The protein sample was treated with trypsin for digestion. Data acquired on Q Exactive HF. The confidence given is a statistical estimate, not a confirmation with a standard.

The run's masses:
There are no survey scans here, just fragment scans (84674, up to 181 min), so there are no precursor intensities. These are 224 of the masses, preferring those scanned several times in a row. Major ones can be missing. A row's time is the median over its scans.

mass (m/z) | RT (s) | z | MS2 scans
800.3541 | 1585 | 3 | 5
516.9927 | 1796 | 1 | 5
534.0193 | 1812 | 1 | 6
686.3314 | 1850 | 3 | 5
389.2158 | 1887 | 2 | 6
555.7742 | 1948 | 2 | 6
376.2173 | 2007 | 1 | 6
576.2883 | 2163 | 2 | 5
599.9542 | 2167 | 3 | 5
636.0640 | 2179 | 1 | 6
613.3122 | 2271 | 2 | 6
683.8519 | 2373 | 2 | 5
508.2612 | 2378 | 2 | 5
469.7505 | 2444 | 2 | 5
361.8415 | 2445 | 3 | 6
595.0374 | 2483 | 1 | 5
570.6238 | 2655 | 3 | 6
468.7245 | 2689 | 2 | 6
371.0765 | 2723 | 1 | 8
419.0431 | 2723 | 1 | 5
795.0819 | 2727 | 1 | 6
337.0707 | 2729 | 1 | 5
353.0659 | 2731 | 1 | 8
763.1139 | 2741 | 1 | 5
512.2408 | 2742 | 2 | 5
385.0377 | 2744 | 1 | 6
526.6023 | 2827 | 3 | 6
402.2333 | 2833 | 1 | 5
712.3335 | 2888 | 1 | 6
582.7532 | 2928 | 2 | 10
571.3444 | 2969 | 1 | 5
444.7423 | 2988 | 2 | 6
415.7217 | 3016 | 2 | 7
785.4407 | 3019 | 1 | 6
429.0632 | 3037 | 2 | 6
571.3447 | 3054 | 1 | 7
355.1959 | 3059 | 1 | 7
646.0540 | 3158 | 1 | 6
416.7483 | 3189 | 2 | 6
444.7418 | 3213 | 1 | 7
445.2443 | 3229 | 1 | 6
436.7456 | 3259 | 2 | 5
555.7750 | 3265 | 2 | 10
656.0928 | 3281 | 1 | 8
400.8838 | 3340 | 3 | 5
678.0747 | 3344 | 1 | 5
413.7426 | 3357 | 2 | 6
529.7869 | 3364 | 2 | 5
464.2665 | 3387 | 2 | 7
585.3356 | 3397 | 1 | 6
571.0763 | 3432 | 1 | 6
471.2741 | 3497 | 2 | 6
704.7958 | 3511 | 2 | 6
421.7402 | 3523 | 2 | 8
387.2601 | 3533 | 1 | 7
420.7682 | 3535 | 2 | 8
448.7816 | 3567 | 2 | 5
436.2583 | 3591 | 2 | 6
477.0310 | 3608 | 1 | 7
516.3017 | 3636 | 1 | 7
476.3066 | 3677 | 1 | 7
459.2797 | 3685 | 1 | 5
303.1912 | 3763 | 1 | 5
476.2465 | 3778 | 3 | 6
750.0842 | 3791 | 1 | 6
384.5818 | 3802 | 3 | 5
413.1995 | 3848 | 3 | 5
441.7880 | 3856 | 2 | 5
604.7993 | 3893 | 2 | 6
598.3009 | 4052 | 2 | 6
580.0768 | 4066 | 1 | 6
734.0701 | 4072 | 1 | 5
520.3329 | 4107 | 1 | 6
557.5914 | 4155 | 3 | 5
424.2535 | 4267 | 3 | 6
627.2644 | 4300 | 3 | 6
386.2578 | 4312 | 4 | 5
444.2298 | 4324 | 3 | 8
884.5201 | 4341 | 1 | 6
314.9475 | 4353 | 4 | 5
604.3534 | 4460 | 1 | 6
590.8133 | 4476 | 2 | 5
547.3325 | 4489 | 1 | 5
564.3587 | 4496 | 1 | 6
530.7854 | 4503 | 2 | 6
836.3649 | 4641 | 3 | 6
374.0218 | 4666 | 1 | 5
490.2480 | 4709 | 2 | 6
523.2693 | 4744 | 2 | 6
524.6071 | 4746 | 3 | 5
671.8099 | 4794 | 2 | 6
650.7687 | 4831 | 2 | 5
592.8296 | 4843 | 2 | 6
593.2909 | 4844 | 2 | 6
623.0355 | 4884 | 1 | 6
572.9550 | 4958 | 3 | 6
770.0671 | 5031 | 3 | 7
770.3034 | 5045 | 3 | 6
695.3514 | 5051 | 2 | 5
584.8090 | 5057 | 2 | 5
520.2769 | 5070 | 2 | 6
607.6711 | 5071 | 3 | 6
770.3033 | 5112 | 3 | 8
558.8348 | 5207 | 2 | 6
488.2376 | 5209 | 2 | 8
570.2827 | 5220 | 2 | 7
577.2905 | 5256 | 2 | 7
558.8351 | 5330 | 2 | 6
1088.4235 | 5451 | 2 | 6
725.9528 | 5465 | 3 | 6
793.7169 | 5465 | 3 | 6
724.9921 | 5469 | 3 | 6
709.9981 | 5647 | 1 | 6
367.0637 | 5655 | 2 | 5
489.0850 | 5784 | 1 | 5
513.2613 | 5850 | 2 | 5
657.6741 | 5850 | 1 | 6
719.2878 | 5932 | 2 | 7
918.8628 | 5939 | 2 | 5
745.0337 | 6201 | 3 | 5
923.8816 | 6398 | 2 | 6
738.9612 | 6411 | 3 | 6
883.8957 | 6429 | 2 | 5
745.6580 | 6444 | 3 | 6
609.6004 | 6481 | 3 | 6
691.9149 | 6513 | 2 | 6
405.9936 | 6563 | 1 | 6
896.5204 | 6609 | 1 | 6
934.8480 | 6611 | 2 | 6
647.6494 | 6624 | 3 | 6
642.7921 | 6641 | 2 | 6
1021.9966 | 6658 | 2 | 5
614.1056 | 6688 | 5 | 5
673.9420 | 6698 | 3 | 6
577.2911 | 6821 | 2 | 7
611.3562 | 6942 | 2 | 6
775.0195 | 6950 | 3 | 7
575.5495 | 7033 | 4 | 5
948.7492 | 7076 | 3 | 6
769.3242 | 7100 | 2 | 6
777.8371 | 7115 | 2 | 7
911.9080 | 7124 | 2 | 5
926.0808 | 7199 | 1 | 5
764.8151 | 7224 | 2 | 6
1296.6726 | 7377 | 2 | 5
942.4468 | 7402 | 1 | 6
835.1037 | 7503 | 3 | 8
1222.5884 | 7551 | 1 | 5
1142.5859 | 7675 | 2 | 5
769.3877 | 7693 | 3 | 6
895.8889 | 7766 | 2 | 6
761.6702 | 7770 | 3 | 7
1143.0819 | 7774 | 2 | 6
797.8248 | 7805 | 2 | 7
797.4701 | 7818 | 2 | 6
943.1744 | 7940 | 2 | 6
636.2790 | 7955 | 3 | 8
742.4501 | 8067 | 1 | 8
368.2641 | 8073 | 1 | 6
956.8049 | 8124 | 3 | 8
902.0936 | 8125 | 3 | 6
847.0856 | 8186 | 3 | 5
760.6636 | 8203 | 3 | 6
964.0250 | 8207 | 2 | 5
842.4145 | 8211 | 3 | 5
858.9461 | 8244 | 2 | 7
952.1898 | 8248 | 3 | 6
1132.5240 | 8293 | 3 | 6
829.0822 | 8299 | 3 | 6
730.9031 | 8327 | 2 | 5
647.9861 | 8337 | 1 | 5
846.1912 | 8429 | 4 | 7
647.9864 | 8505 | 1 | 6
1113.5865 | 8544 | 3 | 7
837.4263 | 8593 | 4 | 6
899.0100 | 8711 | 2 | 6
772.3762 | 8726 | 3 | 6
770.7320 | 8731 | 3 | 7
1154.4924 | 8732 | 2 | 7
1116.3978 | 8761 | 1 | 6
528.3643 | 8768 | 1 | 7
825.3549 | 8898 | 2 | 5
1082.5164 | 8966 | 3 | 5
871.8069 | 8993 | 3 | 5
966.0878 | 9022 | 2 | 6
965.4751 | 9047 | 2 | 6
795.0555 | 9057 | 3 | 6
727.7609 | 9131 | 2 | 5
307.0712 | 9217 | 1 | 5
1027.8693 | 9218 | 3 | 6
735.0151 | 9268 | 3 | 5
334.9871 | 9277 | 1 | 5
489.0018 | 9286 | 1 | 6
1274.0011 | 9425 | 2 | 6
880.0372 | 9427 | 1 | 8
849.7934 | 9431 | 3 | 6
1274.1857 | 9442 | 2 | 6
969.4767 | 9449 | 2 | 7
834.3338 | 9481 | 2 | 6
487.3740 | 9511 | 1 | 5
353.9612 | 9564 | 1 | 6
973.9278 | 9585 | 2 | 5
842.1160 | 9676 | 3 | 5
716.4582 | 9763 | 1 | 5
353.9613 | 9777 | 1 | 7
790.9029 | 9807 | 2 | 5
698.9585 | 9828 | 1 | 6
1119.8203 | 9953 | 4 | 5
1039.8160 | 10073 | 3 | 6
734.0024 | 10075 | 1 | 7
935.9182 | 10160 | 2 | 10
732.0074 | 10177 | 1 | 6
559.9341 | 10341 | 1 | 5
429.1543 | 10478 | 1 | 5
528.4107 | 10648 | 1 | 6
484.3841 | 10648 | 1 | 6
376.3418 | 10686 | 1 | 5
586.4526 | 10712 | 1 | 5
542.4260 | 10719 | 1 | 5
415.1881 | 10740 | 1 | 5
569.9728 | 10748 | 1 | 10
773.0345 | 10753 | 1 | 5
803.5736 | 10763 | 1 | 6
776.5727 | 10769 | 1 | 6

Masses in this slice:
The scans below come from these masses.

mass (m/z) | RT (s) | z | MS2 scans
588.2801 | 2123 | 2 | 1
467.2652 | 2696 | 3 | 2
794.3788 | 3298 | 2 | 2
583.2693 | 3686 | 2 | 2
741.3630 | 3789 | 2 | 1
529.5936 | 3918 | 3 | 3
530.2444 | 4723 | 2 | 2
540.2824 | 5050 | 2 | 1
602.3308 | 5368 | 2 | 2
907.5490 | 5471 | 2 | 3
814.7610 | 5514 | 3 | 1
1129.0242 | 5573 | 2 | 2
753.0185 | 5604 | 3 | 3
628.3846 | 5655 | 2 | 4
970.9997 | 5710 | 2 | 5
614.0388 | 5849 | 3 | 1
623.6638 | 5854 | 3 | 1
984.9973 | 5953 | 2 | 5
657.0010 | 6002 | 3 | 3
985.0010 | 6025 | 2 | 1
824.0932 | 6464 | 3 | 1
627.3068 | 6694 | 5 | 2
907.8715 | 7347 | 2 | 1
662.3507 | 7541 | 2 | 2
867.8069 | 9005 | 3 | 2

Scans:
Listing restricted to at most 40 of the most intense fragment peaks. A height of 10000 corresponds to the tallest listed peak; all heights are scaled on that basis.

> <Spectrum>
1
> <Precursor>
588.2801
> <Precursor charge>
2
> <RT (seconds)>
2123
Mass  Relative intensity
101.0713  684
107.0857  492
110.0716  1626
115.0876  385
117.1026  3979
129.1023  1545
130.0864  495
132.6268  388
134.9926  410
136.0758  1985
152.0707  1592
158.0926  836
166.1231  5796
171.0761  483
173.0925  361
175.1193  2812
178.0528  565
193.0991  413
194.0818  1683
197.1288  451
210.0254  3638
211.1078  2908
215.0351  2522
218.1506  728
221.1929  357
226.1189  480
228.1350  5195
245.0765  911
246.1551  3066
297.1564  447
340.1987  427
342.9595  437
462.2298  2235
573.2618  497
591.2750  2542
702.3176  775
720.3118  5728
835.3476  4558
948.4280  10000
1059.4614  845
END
Best candidate: VQLDEESEAR
Certainty: confident, 99%
Explained peaks: 175.1193 (y1), 246.1551 (y2), 462.2298 (y4), 591.2750 (y5), 720.3118 (y6), 835.3476 (y7), 948.4280 (y8), 228.1350 (b2), 158.0926 (y1-NH3), 573.2618 (y5-H2O), 702.3176 (y6-H2O), 1059.4614 (y9-NH3), 211.1078 (b2-NH3), 245.0765 (int DE), 101.0713 (imm. Q)

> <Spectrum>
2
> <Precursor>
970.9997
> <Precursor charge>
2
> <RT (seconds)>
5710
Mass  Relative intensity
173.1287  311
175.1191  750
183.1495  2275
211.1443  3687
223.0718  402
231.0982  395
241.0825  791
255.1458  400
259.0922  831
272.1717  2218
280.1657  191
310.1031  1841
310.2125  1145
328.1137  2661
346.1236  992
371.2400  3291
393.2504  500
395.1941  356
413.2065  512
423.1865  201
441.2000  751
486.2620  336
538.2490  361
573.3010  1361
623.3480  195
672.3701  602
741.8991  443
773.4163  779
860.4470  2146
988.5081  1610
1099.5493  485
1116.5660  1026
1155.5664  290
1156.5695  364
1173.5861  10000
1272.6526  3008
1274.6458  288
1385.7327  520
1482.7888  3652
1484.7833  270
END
Best candidate: EESLPLVGQQSTVSDVPR
Certainty: confident, 99%
Explained peaks: 175.1191 (y1), 272.1717 (y2), 371.2400 (y3), 486.2620 (y4), 573.3010 (y5), 672.3701 (y6), 773.4163 (y7), 860.4470 (y8), 988.5081 (y9), 1116.5660 (y10), 1173.5861 (y11), 1272.6526 (y12), 1385.7327 (y13), 1482.7888 (y14), 741.8991 (y14++), 259.0922 (b2), 346.1236 (b3), 255.1458 (y2-NH3), 1155.5664 (y11-H2O), 1156.5695 (y11-NH3), 241.0825 (b2-H2O), 328.1137 (b3-H2O), 441.2000 (b4-H2O), 538.2490 (b5-H2O), 231.0982 (a2), 183.1495 (int LP-CO), 211.1443 (int LP), 310.2125 (int PLV), 623.3480 (int PLVGQQ)

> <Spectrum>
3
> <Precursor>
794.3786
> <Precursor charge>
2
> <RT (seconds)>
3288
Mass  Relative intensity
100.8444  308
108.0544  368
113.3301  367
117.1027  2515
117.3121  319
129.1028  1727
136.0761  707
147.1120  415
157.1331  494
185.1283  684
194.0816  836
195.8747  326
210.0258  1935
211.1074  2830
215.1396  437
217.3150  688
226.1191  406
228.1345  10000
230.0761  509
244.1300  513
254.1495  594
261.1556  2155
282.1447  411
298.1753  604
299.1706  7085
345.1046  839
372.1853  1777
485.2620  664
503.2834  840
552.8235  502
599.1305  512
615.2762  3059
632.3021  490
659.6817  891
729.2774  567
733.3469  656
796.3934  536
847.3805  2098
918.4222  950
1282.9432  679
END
Best candidate: VQALEEANN(+0.98)DLENK
Certainty: leaning, 80%
Other possibilities: VQALEEAN(+0.98)NDLENK (doubtful, 15%)
Explained peaks, taking the likeliest candidate: 147.1120 (y1), 261.1556 (y2), 503.2834 (y4), 733.3469 (y6), 847.3805 (y7), 918.4222 (y8), 228.1345 (b2), 299.1706 (b3), 129.1028 (y1-H2O), 244.1300 (y2-NH3), 372.1853 (y3-H2O), 211.1074 (b2-NH3), 282.1447 (b3-NH3), 157.1331 (int AL-CO), 185.1283 (int AL), 230.0761 (int NN(+0.98)), 345.1046 (int NN(+0.98)D)

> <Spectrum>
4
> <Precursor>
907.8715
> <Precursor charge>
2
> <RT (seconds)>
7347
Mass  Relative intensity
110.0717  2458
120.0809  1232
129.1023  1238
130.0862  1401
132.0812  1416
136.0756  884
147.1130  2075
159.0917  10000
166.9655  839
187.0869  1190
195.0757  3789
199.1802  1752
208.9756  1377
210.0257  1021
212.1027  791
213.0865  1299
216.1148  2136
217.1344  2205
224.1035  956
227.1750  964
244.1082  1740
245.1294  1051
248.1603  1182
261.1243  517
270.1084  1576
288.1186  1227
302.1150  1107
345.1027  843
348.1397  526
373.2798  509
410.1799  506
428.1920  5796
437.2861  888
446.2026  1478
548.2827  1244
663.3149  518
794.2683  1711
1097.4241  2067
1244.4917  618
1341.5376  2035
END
Best candidate: ETGWPFCSDEDWNTK
Certainty: fairly confident, 90%
Explained peaks: 147.1130 (y1), 248.1603 (y2), 548.2827 (y4), 663.3149 (y5), 1097.4241 (y9), 1244.4917 (y10), 1341.5376 (y11), 288.1186 (b3), 129.1023 (y1-H2O), 130.0862 (y1-NH3), 213.0865 (b2-H2O), 270.1084 (b3-H2O), 216.1148 (int GW-CO), 217.1344 (int PF-CO), 244.1082 (int GW), 245.1294 (int PF), 302.1150 (int DW), 348.1397 (int PFC), 120.0809 (imm. F), 159.0917 (imm. W)

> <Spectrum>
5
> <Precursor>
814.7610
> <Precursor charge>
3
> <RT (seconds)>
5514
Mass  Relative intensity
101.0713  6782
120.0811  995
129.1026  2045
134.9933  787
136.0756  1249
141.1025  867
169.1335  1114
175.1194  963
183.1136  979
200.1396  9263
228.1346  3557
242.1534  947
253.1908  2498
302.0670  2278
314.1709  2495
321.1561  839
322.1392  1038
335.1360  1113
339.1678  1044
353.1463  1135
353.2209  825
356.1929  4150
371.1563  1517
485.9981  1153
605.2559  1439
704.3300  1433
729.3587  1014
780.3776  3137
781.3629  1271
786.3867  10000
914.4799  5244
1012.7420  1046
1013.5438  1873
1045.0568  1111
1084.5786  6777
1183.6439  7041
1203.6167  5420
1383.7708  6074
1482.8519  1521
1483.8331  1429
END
Best candidate: NLQPGSEYAVSLVAVKGNQQSPR
Certainty: confident, 99%
Explained peaks: 175.1194 (y1), 729.3587 (y6), 786.3867 (y7), 914.4799 (y8), 1013.5438 (y9), 1084.5786 (y10), 1183.6439 (y11), 1383.7708 (y13), 1482.8519 (y14), 228.1346 (b2), 356.1929 (b3), 339.1678 (b3-NH3), 200.1396 (a2), 371.1563 (int PGSE), 605.2559 (int PGSEYA), 101.0713 (imm. Q), 136.0756 (imm. Y)

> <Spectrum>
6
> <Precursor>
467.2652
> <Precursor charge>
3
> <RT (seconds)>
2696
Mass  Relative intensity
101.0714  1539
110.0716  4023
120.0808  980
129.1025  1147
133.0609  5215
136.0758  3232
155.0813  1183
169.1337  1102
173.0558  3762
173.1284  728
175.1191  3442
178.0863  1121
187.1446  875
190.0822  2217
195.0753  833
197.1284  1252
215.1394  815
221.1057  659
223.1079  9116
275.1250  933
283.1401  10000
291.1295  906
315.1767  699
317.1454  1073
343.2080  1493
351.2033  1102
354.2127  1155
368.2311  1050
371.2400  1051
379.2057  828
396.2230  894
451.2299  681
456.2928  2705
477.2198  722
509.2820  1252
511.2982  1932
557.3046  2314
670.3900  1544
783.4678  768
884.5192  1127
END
Best candidate: IQHHTLLAS(+27.99)PVR
Certainty: fairly confident, 85%
Explained peaks: 175.1191 (y1), 371.2400 (y3), 557.3046 (y5), 670.3900 (y6), 783.4678 (y7), 884.5192 (y8), 511.2982 (y9++), 379.2057 (b3), 354.2127 (y3-NH3), 101.0714 (imm. Q), 110.0716 (imm. H)

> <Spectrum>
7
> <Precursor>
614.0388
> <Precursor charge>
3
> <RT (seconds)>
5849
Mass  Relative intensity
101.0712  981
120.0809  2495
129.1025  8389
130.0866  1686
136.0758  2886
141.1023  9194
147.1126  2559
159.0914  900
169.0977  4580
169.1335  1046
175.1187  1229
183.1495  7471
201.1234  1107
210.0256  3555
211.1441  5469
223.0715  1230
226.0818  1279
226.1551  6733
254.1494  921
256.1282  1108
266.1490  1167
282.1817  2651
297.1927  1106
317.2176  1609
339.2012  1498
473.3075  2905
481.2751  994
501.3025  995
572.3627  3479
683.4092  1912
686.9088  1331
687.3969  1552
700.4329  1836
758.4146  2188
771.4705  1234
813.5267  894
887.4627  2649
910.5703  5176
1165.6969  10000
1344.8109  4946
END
Best candidate: (+26.02)-AAPLAPKPGTPLQVGVGLK
Certainty: fairly confident, 90%
Explained peaks: 147.1126 (y1), 317.2176 (y3), 473.3075 (y5), 700.4329 (y7), 813.5267 (y8), 910.5703 (y9), 1165.6969 (y12), 169.0977 (b2), 266.1490 (b3), 129.1025 (y1-H2O), 130.0866 (y1-NH3), 683.4092 (y7-NH3), 141.1023 (a2), 256.1282 (int PGT), 282.1817 (int APL), 297.1927 (int APK), 339.2012 (int PLQ), 481.2751 (int PKPGT), 101.0712 (imm. Q)

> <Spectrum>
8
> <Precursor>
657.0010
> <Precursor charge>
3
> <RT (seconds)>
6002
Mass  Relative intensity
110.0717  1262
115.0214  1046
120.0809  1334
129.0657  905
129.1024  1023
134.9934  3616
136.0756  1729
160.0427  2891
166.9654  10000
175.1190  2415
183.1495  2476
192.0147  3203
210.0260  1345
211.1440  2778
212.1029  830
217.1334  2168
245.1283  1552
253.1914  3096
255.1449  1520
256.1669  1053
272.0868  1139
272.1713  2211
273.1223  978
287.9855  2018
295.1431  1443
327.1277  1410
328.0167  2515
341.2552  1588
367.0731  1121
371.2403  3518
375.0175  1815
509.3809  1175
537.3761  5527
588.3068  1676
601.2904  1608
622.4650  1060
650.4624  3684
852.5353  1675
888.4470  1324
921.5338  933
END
Best candidate: EESLPLVGQQSTVS(+27.99)DVPR
Certainty: doubtful, 35%
Explained peaks: 175.1190 (y1), 272.1713 (y2), 371.2403 (y3), 601.2904 (y5), 888.4470 (y8), 255.1449 (y2-NH3)

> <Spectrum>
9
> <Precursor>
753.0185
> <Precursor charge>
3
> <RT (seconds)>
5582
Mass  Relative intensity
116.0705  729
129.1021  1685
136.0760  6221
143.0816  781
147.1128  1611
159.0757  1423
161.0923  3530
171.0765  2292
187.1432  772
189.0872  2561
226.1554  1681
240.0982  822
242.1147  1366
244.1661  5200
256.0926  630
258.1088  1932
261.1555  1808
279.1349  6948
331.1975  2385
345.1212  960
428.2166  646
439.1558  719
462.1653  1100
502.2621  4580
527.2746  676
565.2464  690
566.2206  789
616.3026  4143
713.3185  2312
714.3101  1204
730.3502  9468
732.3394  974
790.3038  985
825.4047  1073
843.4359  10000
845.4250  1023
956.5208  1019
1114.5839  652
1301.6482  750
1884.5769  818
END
Best candidate: TSSADGGSYICTGTLLNNGNSPK
Certainty: fairly confident, 90%
Explained peaks: 147.1128 (y1), 244.1661 (y2), 331.1975 (y3), 502.2621 (y5), 616.3026 (y6), 730.3502 (y7), 843.4359 (y8), 956.5208 (y9), 1114.5839 (y11), 189.0872 (b2), 129.1021 (y1-H2O), 226.1554 (y2-H2O), 428.2166 (y4-NH3), 713.3185 (y7-NH3), 171.0765 (b2-H2O), 258.1088 (b3-H2O), 161.0923 (a2), 159.0757 (int SA), 136.0760 (imm. Y)

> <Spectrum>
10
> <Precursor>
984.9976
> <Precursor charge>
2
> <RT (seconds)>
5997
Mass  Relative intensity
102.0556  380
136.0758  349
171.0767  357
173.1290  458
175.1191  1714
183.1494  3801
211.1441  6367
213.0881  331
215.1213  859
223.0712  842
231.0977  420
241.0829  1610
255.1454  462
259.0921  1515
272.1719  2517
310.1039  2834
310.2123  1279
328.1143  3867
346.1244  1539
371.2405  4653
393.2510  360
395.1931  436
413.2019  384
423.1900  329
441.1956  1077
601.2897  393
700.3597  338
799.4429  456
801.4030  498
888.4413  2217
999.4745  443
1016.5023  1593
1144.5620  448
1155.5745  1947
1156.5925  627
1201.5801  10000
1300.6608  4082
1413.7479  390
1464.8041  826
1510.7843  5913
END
Compared with scan 2, the neutral mass is about 28.00 Da heavier. Recurring here: scan 2's b2, b3, y1, y2 and y3. Shifted by that mass: that scan's y5 to 601.2897, y6 to 700.3597, y7 to 801.4030, y8 to 888.4413, y9 to 1016.5023.
Best candidate: EESLPLVGQQSTVS(+27.99)DVPR
Certainty: fairly confident, 85%
Explained peaks: 175.1191 (y1), 272.1719 (y2), 371.2405 (y3), 601.2897 (y5), 700.3597 (y6), 801.4030 (y7), 888.4413 (y8), 1016.5023 (y9), 1144.5620 (y10), 1201.5801 (y11), 1300.6608 (y12), 1510.7843 (y14), 259.0921 (b2), 346.1244 (b3), 255.1454 (y2-NH3), 999.4745 (y9-NH3), 241.0829 (b2-H2O), 328.1143 (b3-H2O), 441.1956 (b4-H2O), 102.0556 (a1), 231.0977 (a2), 183.1494 (int LP-CO), 211.1441 (int LP), 310.2123 (int PLV)

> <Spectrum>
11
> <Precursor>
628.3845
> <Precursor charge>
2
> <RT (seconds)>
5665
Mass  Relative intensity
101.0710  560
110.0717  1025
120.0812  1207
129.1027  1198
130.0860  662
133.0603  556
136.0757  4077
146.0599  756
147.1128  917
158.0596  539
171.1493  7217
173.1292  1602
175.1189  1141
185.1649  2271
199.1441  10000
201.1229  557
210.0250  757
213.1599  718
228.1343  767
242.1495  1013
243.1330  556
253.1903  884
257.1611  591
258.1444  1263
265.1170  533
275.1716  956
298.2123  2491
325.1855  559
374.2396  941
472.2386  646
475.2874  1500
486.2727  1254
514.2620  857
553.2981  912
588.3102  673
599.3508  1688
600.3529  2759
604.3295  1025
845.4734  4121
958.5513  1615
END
Best candidate: VVVIGALETVQK
Certainty: confident, 99%
Explained peaks: 147.1128 (y1), 275.1716 (y2), 374.2396 (y3), 475.2874 (y4), 604.3295 (y5), 845.4734 (y8), 958.5513 (y9), 199.1441 (b2), 298.2123 (b3), 129.1027 (y1-H2O), 130.0860 (y1-NH3), 257.1611 (y2-H2O), 258.1444 (y2-NH3), 171.1493 (a2), 173.1292 (int TV-CO), 185.1649 (int VI-CO), 201.1229 (int TV), 213.1599 (int VI), 228.1343 (int VQ), 242.1495 (int IGA), 243.1330 (int LE), 101.0710 (imm. Q)

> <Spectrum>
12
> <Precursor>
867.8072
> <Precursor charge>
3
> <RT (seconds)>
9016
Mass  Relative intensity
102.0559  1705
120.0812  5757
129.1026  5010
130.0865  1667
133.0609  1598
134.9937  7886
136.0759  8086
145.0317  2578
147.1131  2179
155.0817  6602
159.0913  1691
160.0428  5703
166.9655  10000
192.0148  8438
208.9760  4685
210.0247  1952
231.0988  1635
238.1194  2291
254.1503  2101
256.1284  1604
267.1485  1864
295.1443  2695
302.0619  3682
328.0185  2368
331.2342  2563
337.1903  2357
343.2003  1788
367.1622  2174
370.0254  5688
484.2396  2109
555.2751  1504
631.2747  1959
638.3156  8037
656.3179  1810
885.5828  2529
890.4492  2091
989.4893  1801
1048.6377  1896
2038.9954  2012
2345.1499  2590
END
Best candidate: PGVTEATITGLEPGTEYTIQVIALK
Certainty: fairly confident, 90%
Explained peaks: 147.1131 (y1), 331.2342 (y3), 885.5828 (y8), 1048.6377 (y9), 155.0817 (b2), 254.1503 (b3), 484.2396 (b5), 555.2751 (b6), 656.3179 (b7), 129.1026 (y1-H2O), 130.0865 (y1-NH3), 337.1903 (b4-H2O), 638.3156 (b7-H2O), 238.1194 (int PGT-H2O), 256.1284 (int PGT), 343.2003 (int TIQ), 102.0559 (imm. E), 136.0759 (imm. Y)

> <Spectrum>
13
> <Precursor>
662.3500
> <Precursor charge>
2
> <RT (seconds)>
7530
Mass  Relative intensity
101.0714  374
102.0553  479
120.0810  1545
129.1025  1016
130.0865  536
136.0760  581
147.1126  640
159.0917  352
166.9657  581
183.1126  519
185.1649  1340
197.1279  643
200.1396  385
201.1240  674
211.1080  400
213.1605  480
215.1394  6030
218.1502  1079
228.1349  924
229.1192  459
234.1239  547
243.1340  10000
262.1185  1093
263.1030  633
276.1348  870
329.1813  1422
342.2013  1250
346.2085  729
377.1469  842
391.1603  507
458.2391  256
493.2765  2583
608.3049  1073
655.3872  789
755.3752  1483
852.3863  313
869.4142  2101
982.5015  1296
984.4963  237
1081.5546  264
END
Best candidate: LEVLNFDFQAK
Certainty: confident, 99%
Explained peaks: 147.1126 (y1), 218.1502 (y2), 346.2085 (y3), 493.2765 (y4), 608.3049 (y5), 755.3752 (y6), 869.4142 (y7), 982.5015 (y8), 243.1340 (b2), 342.2013 (b3), 129.1025 (y1-H2O), 130.0865 (y1-NH3), 200.1396 (y2-H2O), 201.1240 (y2-NH3), 329.1813 (y3-NH3), 852.3863 (y7-NH3), 215.1394 (a2), 185.1649 (int VL-CO), 211.1080 (int EV-H2O), 213.1605 (int VL), 228.1349 (int LN), 229.1192 (int EV), 234.1239 (int NF-CO), 262.1185 (int NF), 263.1030 (int FD), 276.1348 (int FQ), 377.1469 (int NFD), 391.1603 (int DFQ), 101.0714 (imm. Q), 102.0553 (imm. E), 120.0810 (imm. F)

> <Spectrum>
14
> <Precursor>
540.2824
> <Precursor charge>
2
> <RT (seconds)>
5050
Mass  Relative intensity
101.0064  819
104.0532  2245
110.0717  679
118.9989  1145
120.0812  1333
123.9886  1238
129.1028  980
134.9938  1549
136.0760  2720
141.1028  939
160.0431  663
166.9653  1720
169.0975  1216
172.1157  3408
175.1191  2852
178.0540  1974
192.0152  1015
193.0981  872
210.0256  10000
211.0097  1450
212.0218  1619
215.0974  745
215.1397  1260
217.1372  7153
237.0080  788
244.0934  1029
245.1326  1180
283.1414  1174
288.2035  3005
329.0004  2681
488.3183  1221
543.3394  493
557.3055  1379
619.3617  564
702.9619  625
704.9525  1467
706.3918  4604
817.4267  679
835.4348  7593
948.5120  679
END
Best candidate: MLESMVLTR
Certainty: confident, 99%
Explained peaks: 175.1191 (y1), 488.3183 (y4), 619.3617 (y5), 706.3918 (y6), 835.4348 (y7), 948.5120 (y8), 245.1326 (b2), 817.4267 (y7-H2O), 217.1372 (a2), 104.0532 (imm. M)

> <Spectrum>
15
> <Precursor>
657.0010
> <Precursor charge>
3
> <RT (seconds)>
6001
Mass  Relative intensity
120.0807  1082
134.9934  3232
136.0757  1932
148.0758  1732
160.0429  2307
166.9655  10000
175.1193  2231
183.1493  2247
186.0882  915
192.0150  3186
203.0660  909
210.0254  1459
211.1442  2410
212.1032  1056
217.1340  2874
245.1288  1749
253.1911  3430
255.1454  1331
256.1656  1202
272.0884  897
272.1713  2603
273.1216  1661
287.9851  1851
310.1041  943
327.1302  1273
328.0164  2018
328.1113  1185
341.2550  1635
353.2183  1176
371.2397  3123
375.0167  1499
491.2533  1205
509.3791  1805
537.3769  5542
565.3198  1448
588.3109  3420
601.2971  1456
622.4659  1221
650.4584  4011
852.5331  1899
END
Best candidate: EESLPLVGQQSTVS(+27.99)DVPR
Certainty: doubtful, 35%
Explained peaks: 175.1193 (y1), 272.1713 (y2), 371.2397 (y3), 601.2971 (y5), 255.1454 (y2-NH3), 328.1113 (b3-H2O)

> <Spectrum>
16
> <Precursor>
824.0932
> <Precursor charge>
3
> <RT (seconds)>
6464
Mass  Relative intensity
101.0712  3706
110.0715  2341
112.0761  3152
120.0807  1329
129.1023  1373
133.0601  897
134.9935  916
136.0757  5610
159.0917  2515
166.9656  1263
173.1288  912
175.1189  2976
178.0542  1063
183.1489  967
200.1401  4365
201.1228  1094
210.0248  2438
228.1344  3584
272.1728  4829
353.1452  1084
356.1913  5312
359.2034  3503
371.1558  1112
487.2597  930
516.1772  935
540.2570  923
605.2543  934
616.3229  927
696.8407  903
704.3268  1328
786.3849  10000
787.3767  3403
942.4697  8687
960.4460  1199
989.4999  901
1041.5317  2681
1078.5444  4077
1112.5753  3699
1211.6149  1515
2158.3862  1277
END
Compared with scan 5, this peptide measures about 28.00 Da heavier. Shared peaks include scan 5's b2, b3, y1 and y7. Shifted by that mass: scan 5's y8 to 942.4697, y9 to 1041.5317, y10 to 1112.5753.
Best candidate: NLQPGSEYAVSLVAVK(+27.99)GNQQSPR
Certainty: fairly confident, 90%
Explained peaks: 175.1189 (y1), 272.1728 (y2), 359.2034 (y3), 487.2597 (y4), 786.3849 (y7), 942.4697 (y8), 1041.5317 (y9), 1112.5753 (y10), 228.1344 (b2), 356.1913 (b3), 960.4460 (b9), 200.1401 (a2), 173.1288 (int SL-CO), 201.1228 (int SL), 371.1558 (int PGSE), 605.2543 (int PGSEYA), 101.0712 (imm. Q), 136.0757 (imm. Y)

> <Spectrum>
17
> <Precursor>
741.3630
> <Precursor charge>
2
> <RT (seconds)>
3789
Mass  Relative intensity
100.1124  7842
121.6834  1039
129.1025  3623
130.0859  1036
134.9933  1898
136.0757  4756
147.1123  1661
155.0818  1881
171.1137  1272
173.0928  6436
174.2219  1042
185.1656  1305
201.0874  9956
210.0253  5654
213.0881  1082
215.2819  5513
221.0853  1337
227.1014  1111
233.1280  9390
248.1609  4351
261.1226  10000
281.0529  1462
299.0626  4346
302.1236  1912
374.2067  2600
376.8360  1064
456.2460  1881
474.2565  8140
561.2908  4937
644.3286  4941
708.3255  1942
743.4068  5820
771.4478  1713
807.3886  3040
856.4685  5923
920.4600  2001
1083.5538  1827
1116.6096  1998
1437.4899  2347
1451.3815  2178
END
Best candidate: AETPYIVM(+15.99)SPETK
Certainty: confident, 99%
Explained peaks: 147.1123 (y1), 248.1609 (y2), 474.2565 (y4), 561.2908 (y5), 708.3255 (y6), 807.3886 (y7), 920.4600 (y8), 1083.5538 (y9), 201.0874 (b2), 129.1025 (y1-H2O), 130.0859 (y1-NH3), 456.2460 (y4-H2O), 644.3286 (y6-CH4SO), 173.0928 (a2), 374.2067 (int PYI), 136.0757 (imm. Y)

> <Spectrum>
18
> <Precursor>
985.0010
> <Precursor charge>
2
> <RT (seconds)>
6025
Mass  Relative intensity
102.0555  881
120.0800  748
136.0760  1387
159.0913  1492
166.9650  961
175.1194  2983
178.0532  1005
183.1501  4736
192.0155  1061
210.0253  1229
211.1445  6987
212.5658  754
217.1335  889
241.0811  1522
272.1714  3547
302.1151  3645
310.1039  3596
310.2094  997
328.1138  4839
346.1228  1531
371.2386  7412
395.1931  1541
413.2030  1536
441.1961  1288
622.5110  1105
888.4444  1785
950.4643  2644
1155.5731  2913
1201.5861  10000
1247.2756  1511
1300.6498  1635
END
Best candidate: EESLPLVGQQS(+27.99)TVSDVPR
Certainty: doubtful, 15%
Other possibilities: EESLPLVGQQSTVS(+27.99)DVPR (doubtful, 15%); EESLPLVGQQST(+27.99)VSDVPR (doubtful, 10%)
Explained peaks, taking the likeliest candidate: 175.1194 (y1), 272.1714 (y2), 371.2386 (y3), 888.4444 (y8), 1201.5861 (y11), 1300.6498 (y12), 346.1228 (b3), 241.0811 (b2-H2O), 328.1138 (b3-H2O), 441.1961 (b4-H2O), 102.0555 (a1), 183.1501 (int LP-CO), 211.1445 (int LP)

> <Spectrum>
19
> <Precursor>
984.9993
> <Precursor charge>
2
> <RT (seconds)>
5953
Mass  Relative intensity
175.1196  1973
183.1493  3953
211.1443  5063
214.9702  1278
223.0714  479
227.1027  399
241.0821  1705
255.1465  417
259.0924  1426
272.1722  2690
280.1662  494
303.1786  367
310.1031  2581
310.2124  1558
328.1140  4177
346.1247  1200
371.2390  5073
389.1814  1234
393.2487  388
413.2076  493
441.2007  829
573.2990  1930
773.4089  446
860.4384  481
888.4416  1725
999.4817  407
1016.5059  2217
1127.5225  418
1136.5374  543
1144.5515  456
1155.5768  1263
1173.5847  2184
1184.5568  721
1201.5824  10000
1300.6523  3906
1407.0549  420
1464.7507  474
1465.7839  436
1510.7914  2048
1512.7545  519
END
Same precursor as scan 10. A modification may sit on another residue here, which would move the fragments between the two sites. The peaks in common include scan 10's y2, y3, y8, y9, y10, y11, y12 and y14.
Best candidate: EESLPLVGQQS(+27.99)TVSDVPR
Certainty: leaning, 80%
Other possibilities: EESLPLVGQQST(+27.99)VSDVPR (doubtful, 5%)
Explained peaks, taking the likeliest candidate: 175.1196 (y1), 272.1722 (y2), 371.2390 (y3), 573.2990 (y5), 773.4089 (y7), 888.4416 (y8), 1016.5059 (y9), 1144.5515 (y10), 1201.5824 (y11), 1300.6523 (y12), 1510.7914 (y14), 259.0924 (b2), 346.1247 (b3), 255.1465 (y2-NH3), 999.4817 (y9-NH3), 1127.5225 (y10-NH3), 1184.5568 (y11-NH3), 241.0821 (b2-H2O), 328.1140 (b3-H2O), 441.2007 (b4-H2O), 183.1493 (int LP-CO), 211.1443 (int LP), 310.2124 (int PLV)

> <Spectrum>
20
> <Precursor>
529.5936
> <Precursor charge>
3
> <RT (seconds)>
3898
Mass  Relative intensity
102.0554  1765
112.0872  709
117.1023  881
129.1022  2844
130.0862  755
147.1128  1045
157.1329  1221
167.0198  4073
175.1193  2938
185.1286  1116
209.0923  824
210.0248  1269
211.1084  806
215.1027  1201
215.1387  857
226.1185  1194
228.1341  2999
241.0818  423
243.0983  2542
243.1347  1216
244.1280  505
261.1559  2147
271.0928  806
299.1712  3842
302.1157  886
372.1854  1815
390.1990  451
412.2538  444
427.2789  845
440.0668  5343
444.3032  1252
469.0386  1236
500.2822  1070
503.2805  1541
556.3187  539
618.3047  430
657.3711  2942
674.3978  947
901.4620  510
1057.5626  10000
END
Best candidate: VQALEEANNDLENK
Certainty: confident, 99%
Explained peaks: 147.1128 (y1), 261.1559 (y2), 390.1990 (y3), 503.2805 (y4), 618.3047 (y5), 228.1341 (b2), 299.1712 (b3), 412.2538 (b4), 129.1022 (y1-H2O), 130.0862 (y1-NH3), 244.1280 (y2-NH3), 372.1854 (y3-H2O), 211.1084 (b2-NH3), 102.0554 (imm. E)

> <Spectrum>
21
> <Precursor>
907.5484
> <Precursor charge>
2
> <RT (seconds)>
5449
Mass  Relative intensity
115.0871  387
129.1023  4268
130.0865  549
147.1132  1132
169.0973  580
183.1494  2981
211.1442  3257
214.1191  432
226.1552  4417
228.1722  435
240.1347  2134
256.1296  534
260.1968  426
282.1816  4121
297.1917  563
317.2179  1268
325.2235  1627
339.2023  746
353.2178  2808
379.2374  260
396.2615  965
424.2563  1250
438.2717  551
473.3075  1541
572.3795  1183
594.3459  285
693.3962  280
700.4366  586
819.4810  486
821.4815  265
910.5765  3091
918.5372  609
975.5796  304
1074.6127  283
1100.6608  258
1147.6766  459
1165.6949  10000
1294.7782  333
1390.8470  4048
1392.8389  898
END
Relative to scan 7, the neutral mass is about 26.01 Da lighter. The peaks in common include scan 7's y1, y3, y5, y7, y9 and y12. Shifted by that mass: scan 7's b3 to 240.1347.
Best candidate: AAPLAPKPGTPLQVGVGLK
Certainty: confident, 99%
Explained peaks: 147.1132 (y1), 260.1968 (y2), 317.2179 (y3), 473.3075 (y5), 572.3795 (y6), 700.4366 (y7), 910.5765 (y9), 1165.6949 (y12), 1390.8470 (y14), 240.1347 (b3), 353.2178 (b4), 424.2563 (b5), 129.1023 (y1-H2O), 130.0865 (y1-NH3), 1147.6766 (y12-H2O), 115.0871 (a2), 325.2235 (a4), 396.2615 (a5), 169.0973 (int AP), 183.1494 (int PL-CO), 211.1442 (int PL), 214.1191 (int GVG), 226.1552 (int PK), 256.1296 (int PGT), 282.1816 (int APL), 297.1917 (int APK), 339.2023 (int PLQ), 379.2374 (int PLAP), 438.2717 (int PLQV)

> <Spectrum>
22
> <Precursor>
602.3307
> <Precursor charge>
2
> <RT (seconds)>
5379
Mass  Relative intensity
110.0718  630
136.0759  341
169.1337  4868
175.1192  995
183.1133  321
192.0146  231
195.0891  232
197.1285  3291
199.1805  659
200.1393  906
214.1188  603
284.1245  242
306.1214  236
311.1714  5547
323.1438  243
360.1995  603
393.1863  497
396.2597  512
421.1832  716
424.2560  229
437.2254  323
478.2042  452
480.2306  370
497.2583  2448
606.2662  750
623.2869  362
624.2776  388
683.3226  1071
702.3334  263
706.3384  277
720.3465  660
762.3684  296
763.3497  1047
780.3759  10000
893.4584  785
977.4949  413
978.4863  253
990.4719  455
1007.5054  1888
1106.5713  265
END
Best candidate: not identified

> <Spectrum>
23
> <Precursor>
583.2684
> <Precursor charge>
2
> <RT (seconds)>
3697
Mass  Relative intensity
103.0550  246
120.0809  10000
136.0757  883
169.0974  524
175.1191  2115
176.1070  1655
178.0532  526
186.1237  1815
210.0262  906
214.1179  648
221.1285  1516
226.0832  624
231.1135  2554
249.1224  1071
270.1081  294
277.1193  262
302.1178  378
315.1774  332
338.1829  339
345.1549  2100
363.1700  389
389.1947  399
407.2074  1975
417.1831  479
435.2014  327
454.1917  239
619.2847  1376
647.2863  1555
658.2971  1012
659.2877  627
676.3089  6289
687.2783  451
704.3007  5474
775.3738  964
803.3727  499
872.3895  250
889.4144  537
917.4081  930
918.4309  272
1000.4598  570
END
Best candidate: FTNVGPDT(+27.99)MR
Certainty: doubtful, 35%
Explained peaks: 175.1191 (y1), 435.2014 (y3), 647.2863 (y5), 704.3007 (y6), 803.3727 (y7), 917.4081 (y8), 249.1224 (b2), 363.1700 (b3), 417.1831 (y3-H2O), 687.2783 (y6-NH3), 1000.4598 (y9-H2O), 231.1135 (b2-H2O), 345.1549 (b3-H2O), 221.1285 (a2), 186.1237 (int NV-CO), 214.1179 (int NV), 270.1081 (int GPD), 120.0809 (imm. F)

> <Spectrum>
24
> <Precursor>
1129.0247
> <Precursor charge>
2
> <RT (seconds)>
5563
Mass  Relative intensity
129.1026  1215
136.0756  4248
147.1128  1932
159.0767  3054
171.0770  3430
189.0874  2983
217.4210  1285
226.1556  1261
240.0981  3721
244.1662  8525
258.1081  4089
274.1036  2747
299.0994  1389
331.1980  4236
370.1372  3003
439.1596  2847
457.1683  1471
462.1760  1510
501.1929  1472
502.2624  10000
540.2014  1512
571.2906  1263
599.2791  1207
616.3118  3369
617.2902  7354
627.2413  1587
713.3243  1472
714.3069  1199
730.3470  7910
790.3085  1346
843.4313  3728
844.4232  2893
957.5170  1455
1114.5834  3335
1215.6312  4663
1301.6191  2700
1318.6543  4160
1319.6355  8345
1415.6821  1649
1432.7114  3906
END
The same neutral mass as scan 9, at another charge and at about the same time. Shared peaks include that scan's y1, y2, y3, y5, y6, y7, y8 and y11.
Best candidate: TSSADGGSYICTGTLLNNGNSPK
Certainty: fairly confident, 90%
Explained peaks: 147.1128 (y1), 244.1662 (y2), 331.1980 (y3), 502.2624 (y5), 616.3118 (y6), 730.3470 (y7), 843.4313 (y8), 1114.5834 (y11), 1215.6312 (y12), 1318.6543 (y13), 189.0874 (b2), 129.1026 (y1-H2O), 226.1556 (y2-H2O), 599.2791 (y6-NH3), 713.3243 (y7-NH3), 1301.6191 (y13-NH3), 171.0770 (b2-H2O), 258.1081 (b3-H2O), 501.1929 (b6-H2O), 159.0767 (int SA), 274.1036 (int SAD), 136.0756 (imm. Y)

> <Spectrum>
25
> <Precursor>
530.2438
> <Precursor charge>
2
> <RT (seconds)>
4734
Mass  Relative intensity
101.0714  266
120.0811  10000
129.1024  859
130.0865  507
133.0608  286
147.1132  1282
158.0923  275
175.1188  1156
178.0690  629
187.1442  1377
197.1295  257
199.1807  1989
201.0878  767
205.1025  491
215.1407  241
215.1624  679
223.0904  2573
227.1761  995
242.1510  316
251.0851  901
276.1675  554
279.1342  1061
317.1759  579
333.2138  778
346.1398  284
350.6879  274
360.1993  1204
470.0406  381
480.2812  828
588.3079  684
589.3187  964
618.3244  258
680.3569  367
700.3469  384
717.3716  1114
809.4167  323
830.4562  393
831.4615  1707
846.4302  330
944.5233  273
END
Best candidate: FCEAEFSVK
Certainty: fairly confident, 90%
Explained peaks: 147.1132 (y1), 333.2138 (y3), 480.2812 (y4), 680.3569 (y6), 251.0851 (b2), 129.1024 (y1-H2O), 130.0865 (y1-NH3), 223.0904 (a2), 201.0878 (int EA), 120.0811 (imm. F)

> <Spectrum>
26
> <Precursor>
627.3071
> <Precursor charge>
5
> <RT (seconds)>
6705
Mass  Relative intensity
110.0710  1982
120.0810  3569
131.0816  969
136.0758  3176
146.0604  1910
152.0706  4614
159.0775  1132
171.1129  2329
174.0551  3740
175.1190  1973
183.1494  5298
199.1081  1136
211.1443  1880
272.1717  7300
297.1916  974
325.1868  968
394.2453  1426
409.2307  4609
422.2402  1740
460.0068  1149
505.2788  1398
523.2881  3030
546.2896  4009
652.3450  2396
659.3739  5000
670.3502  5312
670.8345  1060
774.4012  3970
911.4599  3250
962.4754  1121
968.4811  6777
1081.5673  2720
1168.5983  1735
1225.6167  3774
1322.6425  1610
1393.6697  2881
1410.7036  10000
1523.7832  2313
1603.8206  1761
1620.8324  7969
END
Best candidate: not identified

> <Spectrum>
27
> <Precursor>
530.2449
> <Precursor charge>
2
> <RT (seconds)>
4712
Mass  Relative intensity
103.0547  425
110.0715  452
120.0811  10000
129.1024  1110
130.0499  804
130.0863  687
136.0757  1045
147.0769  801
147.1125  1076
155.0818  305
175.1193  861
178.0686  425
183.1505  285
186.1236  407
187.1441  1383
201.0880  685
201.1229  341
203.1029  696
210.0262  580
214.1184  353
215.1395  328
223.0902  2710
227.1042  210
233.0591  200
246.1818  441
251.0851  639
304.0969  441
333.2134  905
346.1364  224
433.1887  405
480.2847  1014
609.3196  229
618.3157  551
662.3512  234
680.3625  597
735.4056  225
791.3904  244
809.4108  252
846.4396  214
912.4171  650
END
The same precursor as scan 25 and at about the same time. The peaks in common include that scan's b2, y1, y3, y4 and y6.
Best candidate: FCEAEFSVK
Certainty: fairly confident, 90%
Explained peaks: 147.1125 (y1), 246.1818 (y2), 333.2134 (y3), 480.2847 (y4), 609.3196 (y5), 680.3625 (y6), 809.4108 (y7), 912.4171 (y8), 251.0851 (b2), 129.1024 (y1-H2O), 130.0863 (y1-NH3), 662.3512 (y6-H2O), 791.3904 (y7-H2O), 223.0902 (a2), 201.0880 (int EA), 233.0591 (int CE), 304.0969 (int CEA), 120.0811 (imm. F)

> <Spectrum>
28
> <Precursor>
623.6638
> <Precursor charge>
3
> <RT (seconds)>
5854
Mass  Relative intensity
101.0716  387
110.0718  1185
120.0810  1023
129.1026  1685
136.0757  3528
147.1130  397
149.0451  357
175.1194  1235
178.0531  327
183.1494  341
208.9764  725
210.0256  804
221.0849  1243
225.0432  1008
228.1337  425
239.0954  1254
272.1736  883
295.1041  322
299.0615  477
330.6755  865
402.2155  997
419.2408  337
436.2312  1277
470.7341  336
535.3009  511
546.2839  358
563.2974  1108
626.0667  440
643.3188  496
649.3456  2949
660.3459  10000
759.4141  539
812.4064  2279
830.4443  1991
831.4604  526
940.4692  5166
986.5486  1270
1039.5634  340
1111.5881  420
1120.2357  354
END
Best candidate: HAVQVNYAGVAVPGSPFR
Certainty: confident, 99%
Explained peaks: 175.1194 (y1), 419.2408 (y3), 563.2974 (y5), 660.3459 (y6), 330.6755 (y6++), 759.4141 (y7), 830.4443 (y8), 986.5486 (y10), 436.2312 (b4), 535.3009 (b5), 649.3456 (b6), 812.4064 (b7), 940.4692 (b9), 470.7341 (b9++), 402.2155 (y3-NH3), 643.3188 (y6-NH3), 1039.5634 (y11-H2O), 228.1337 (int VQ), 101.0716 (imm. Q), 110.0718 (imm. H), 120.0810 (imm. F), 136.0757 (imm. Y)

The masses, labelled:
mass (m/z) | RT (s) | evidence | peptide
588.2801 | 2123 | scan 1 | VQLDEESEAR
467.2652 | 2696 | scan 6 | IQHHTLLAS(+27.99)PVR
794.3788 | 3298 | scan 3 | VQALEEANN(+0.98)DLENK (site uncertain)
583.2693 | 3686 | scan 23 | FTNVGPDT(+27.99)MR (only a guess)
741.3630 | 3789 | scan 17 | AETPYIVM(+15.99)SPETK
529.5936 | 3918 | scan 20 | VQALEEANNDLENK
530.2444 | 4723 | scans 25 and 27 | FCEAEFSVK
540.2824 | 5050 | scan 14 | MLESMVLTR
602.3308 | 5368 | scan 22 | unknown
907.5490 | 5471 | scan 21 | AAPLAPKPGTPLQVGVGLK
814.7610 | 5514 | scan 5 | NLQPGSEYAVSLVAVKGNQQSPR
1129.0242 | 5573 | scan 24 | TSSADGGSYICTGTLLNNGNSPK
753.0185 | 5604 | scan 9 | TSSADGGSYICTGTLLNNGNSPK
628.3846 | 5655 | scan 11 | VVVIGALETVQK
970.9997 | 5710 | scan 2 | EESLPLVGQQSTVSDVPR
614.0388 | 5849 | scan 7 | (+26.02)-AAPLAPKPGTPLQVGVGLK
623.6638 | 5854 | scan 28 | HAVQVNYAGVAVPGSPFR
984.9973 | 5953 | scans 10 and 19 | EESLPLVGQQSTVS(+27.99)DVPR
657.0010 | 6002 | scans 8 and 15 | EESLPLVGQQSTVS(+27.99)DVPR (only a guess)
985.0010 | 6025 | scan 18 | EESLPLVGQQS(+27.99)TVSDVPR (only a guess)
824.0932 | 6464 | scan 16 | NLQPGSEYAVSLVAVK(+27.99)GNQQSPR
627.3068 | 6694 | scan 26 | unknown
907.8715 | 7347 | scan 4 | ETGWPFCSDEDWNTK
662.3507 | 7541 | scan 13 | LEVLNFDFQAK
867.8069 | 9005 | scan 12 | PGVTEATITGLEPGTEYTIQVIALK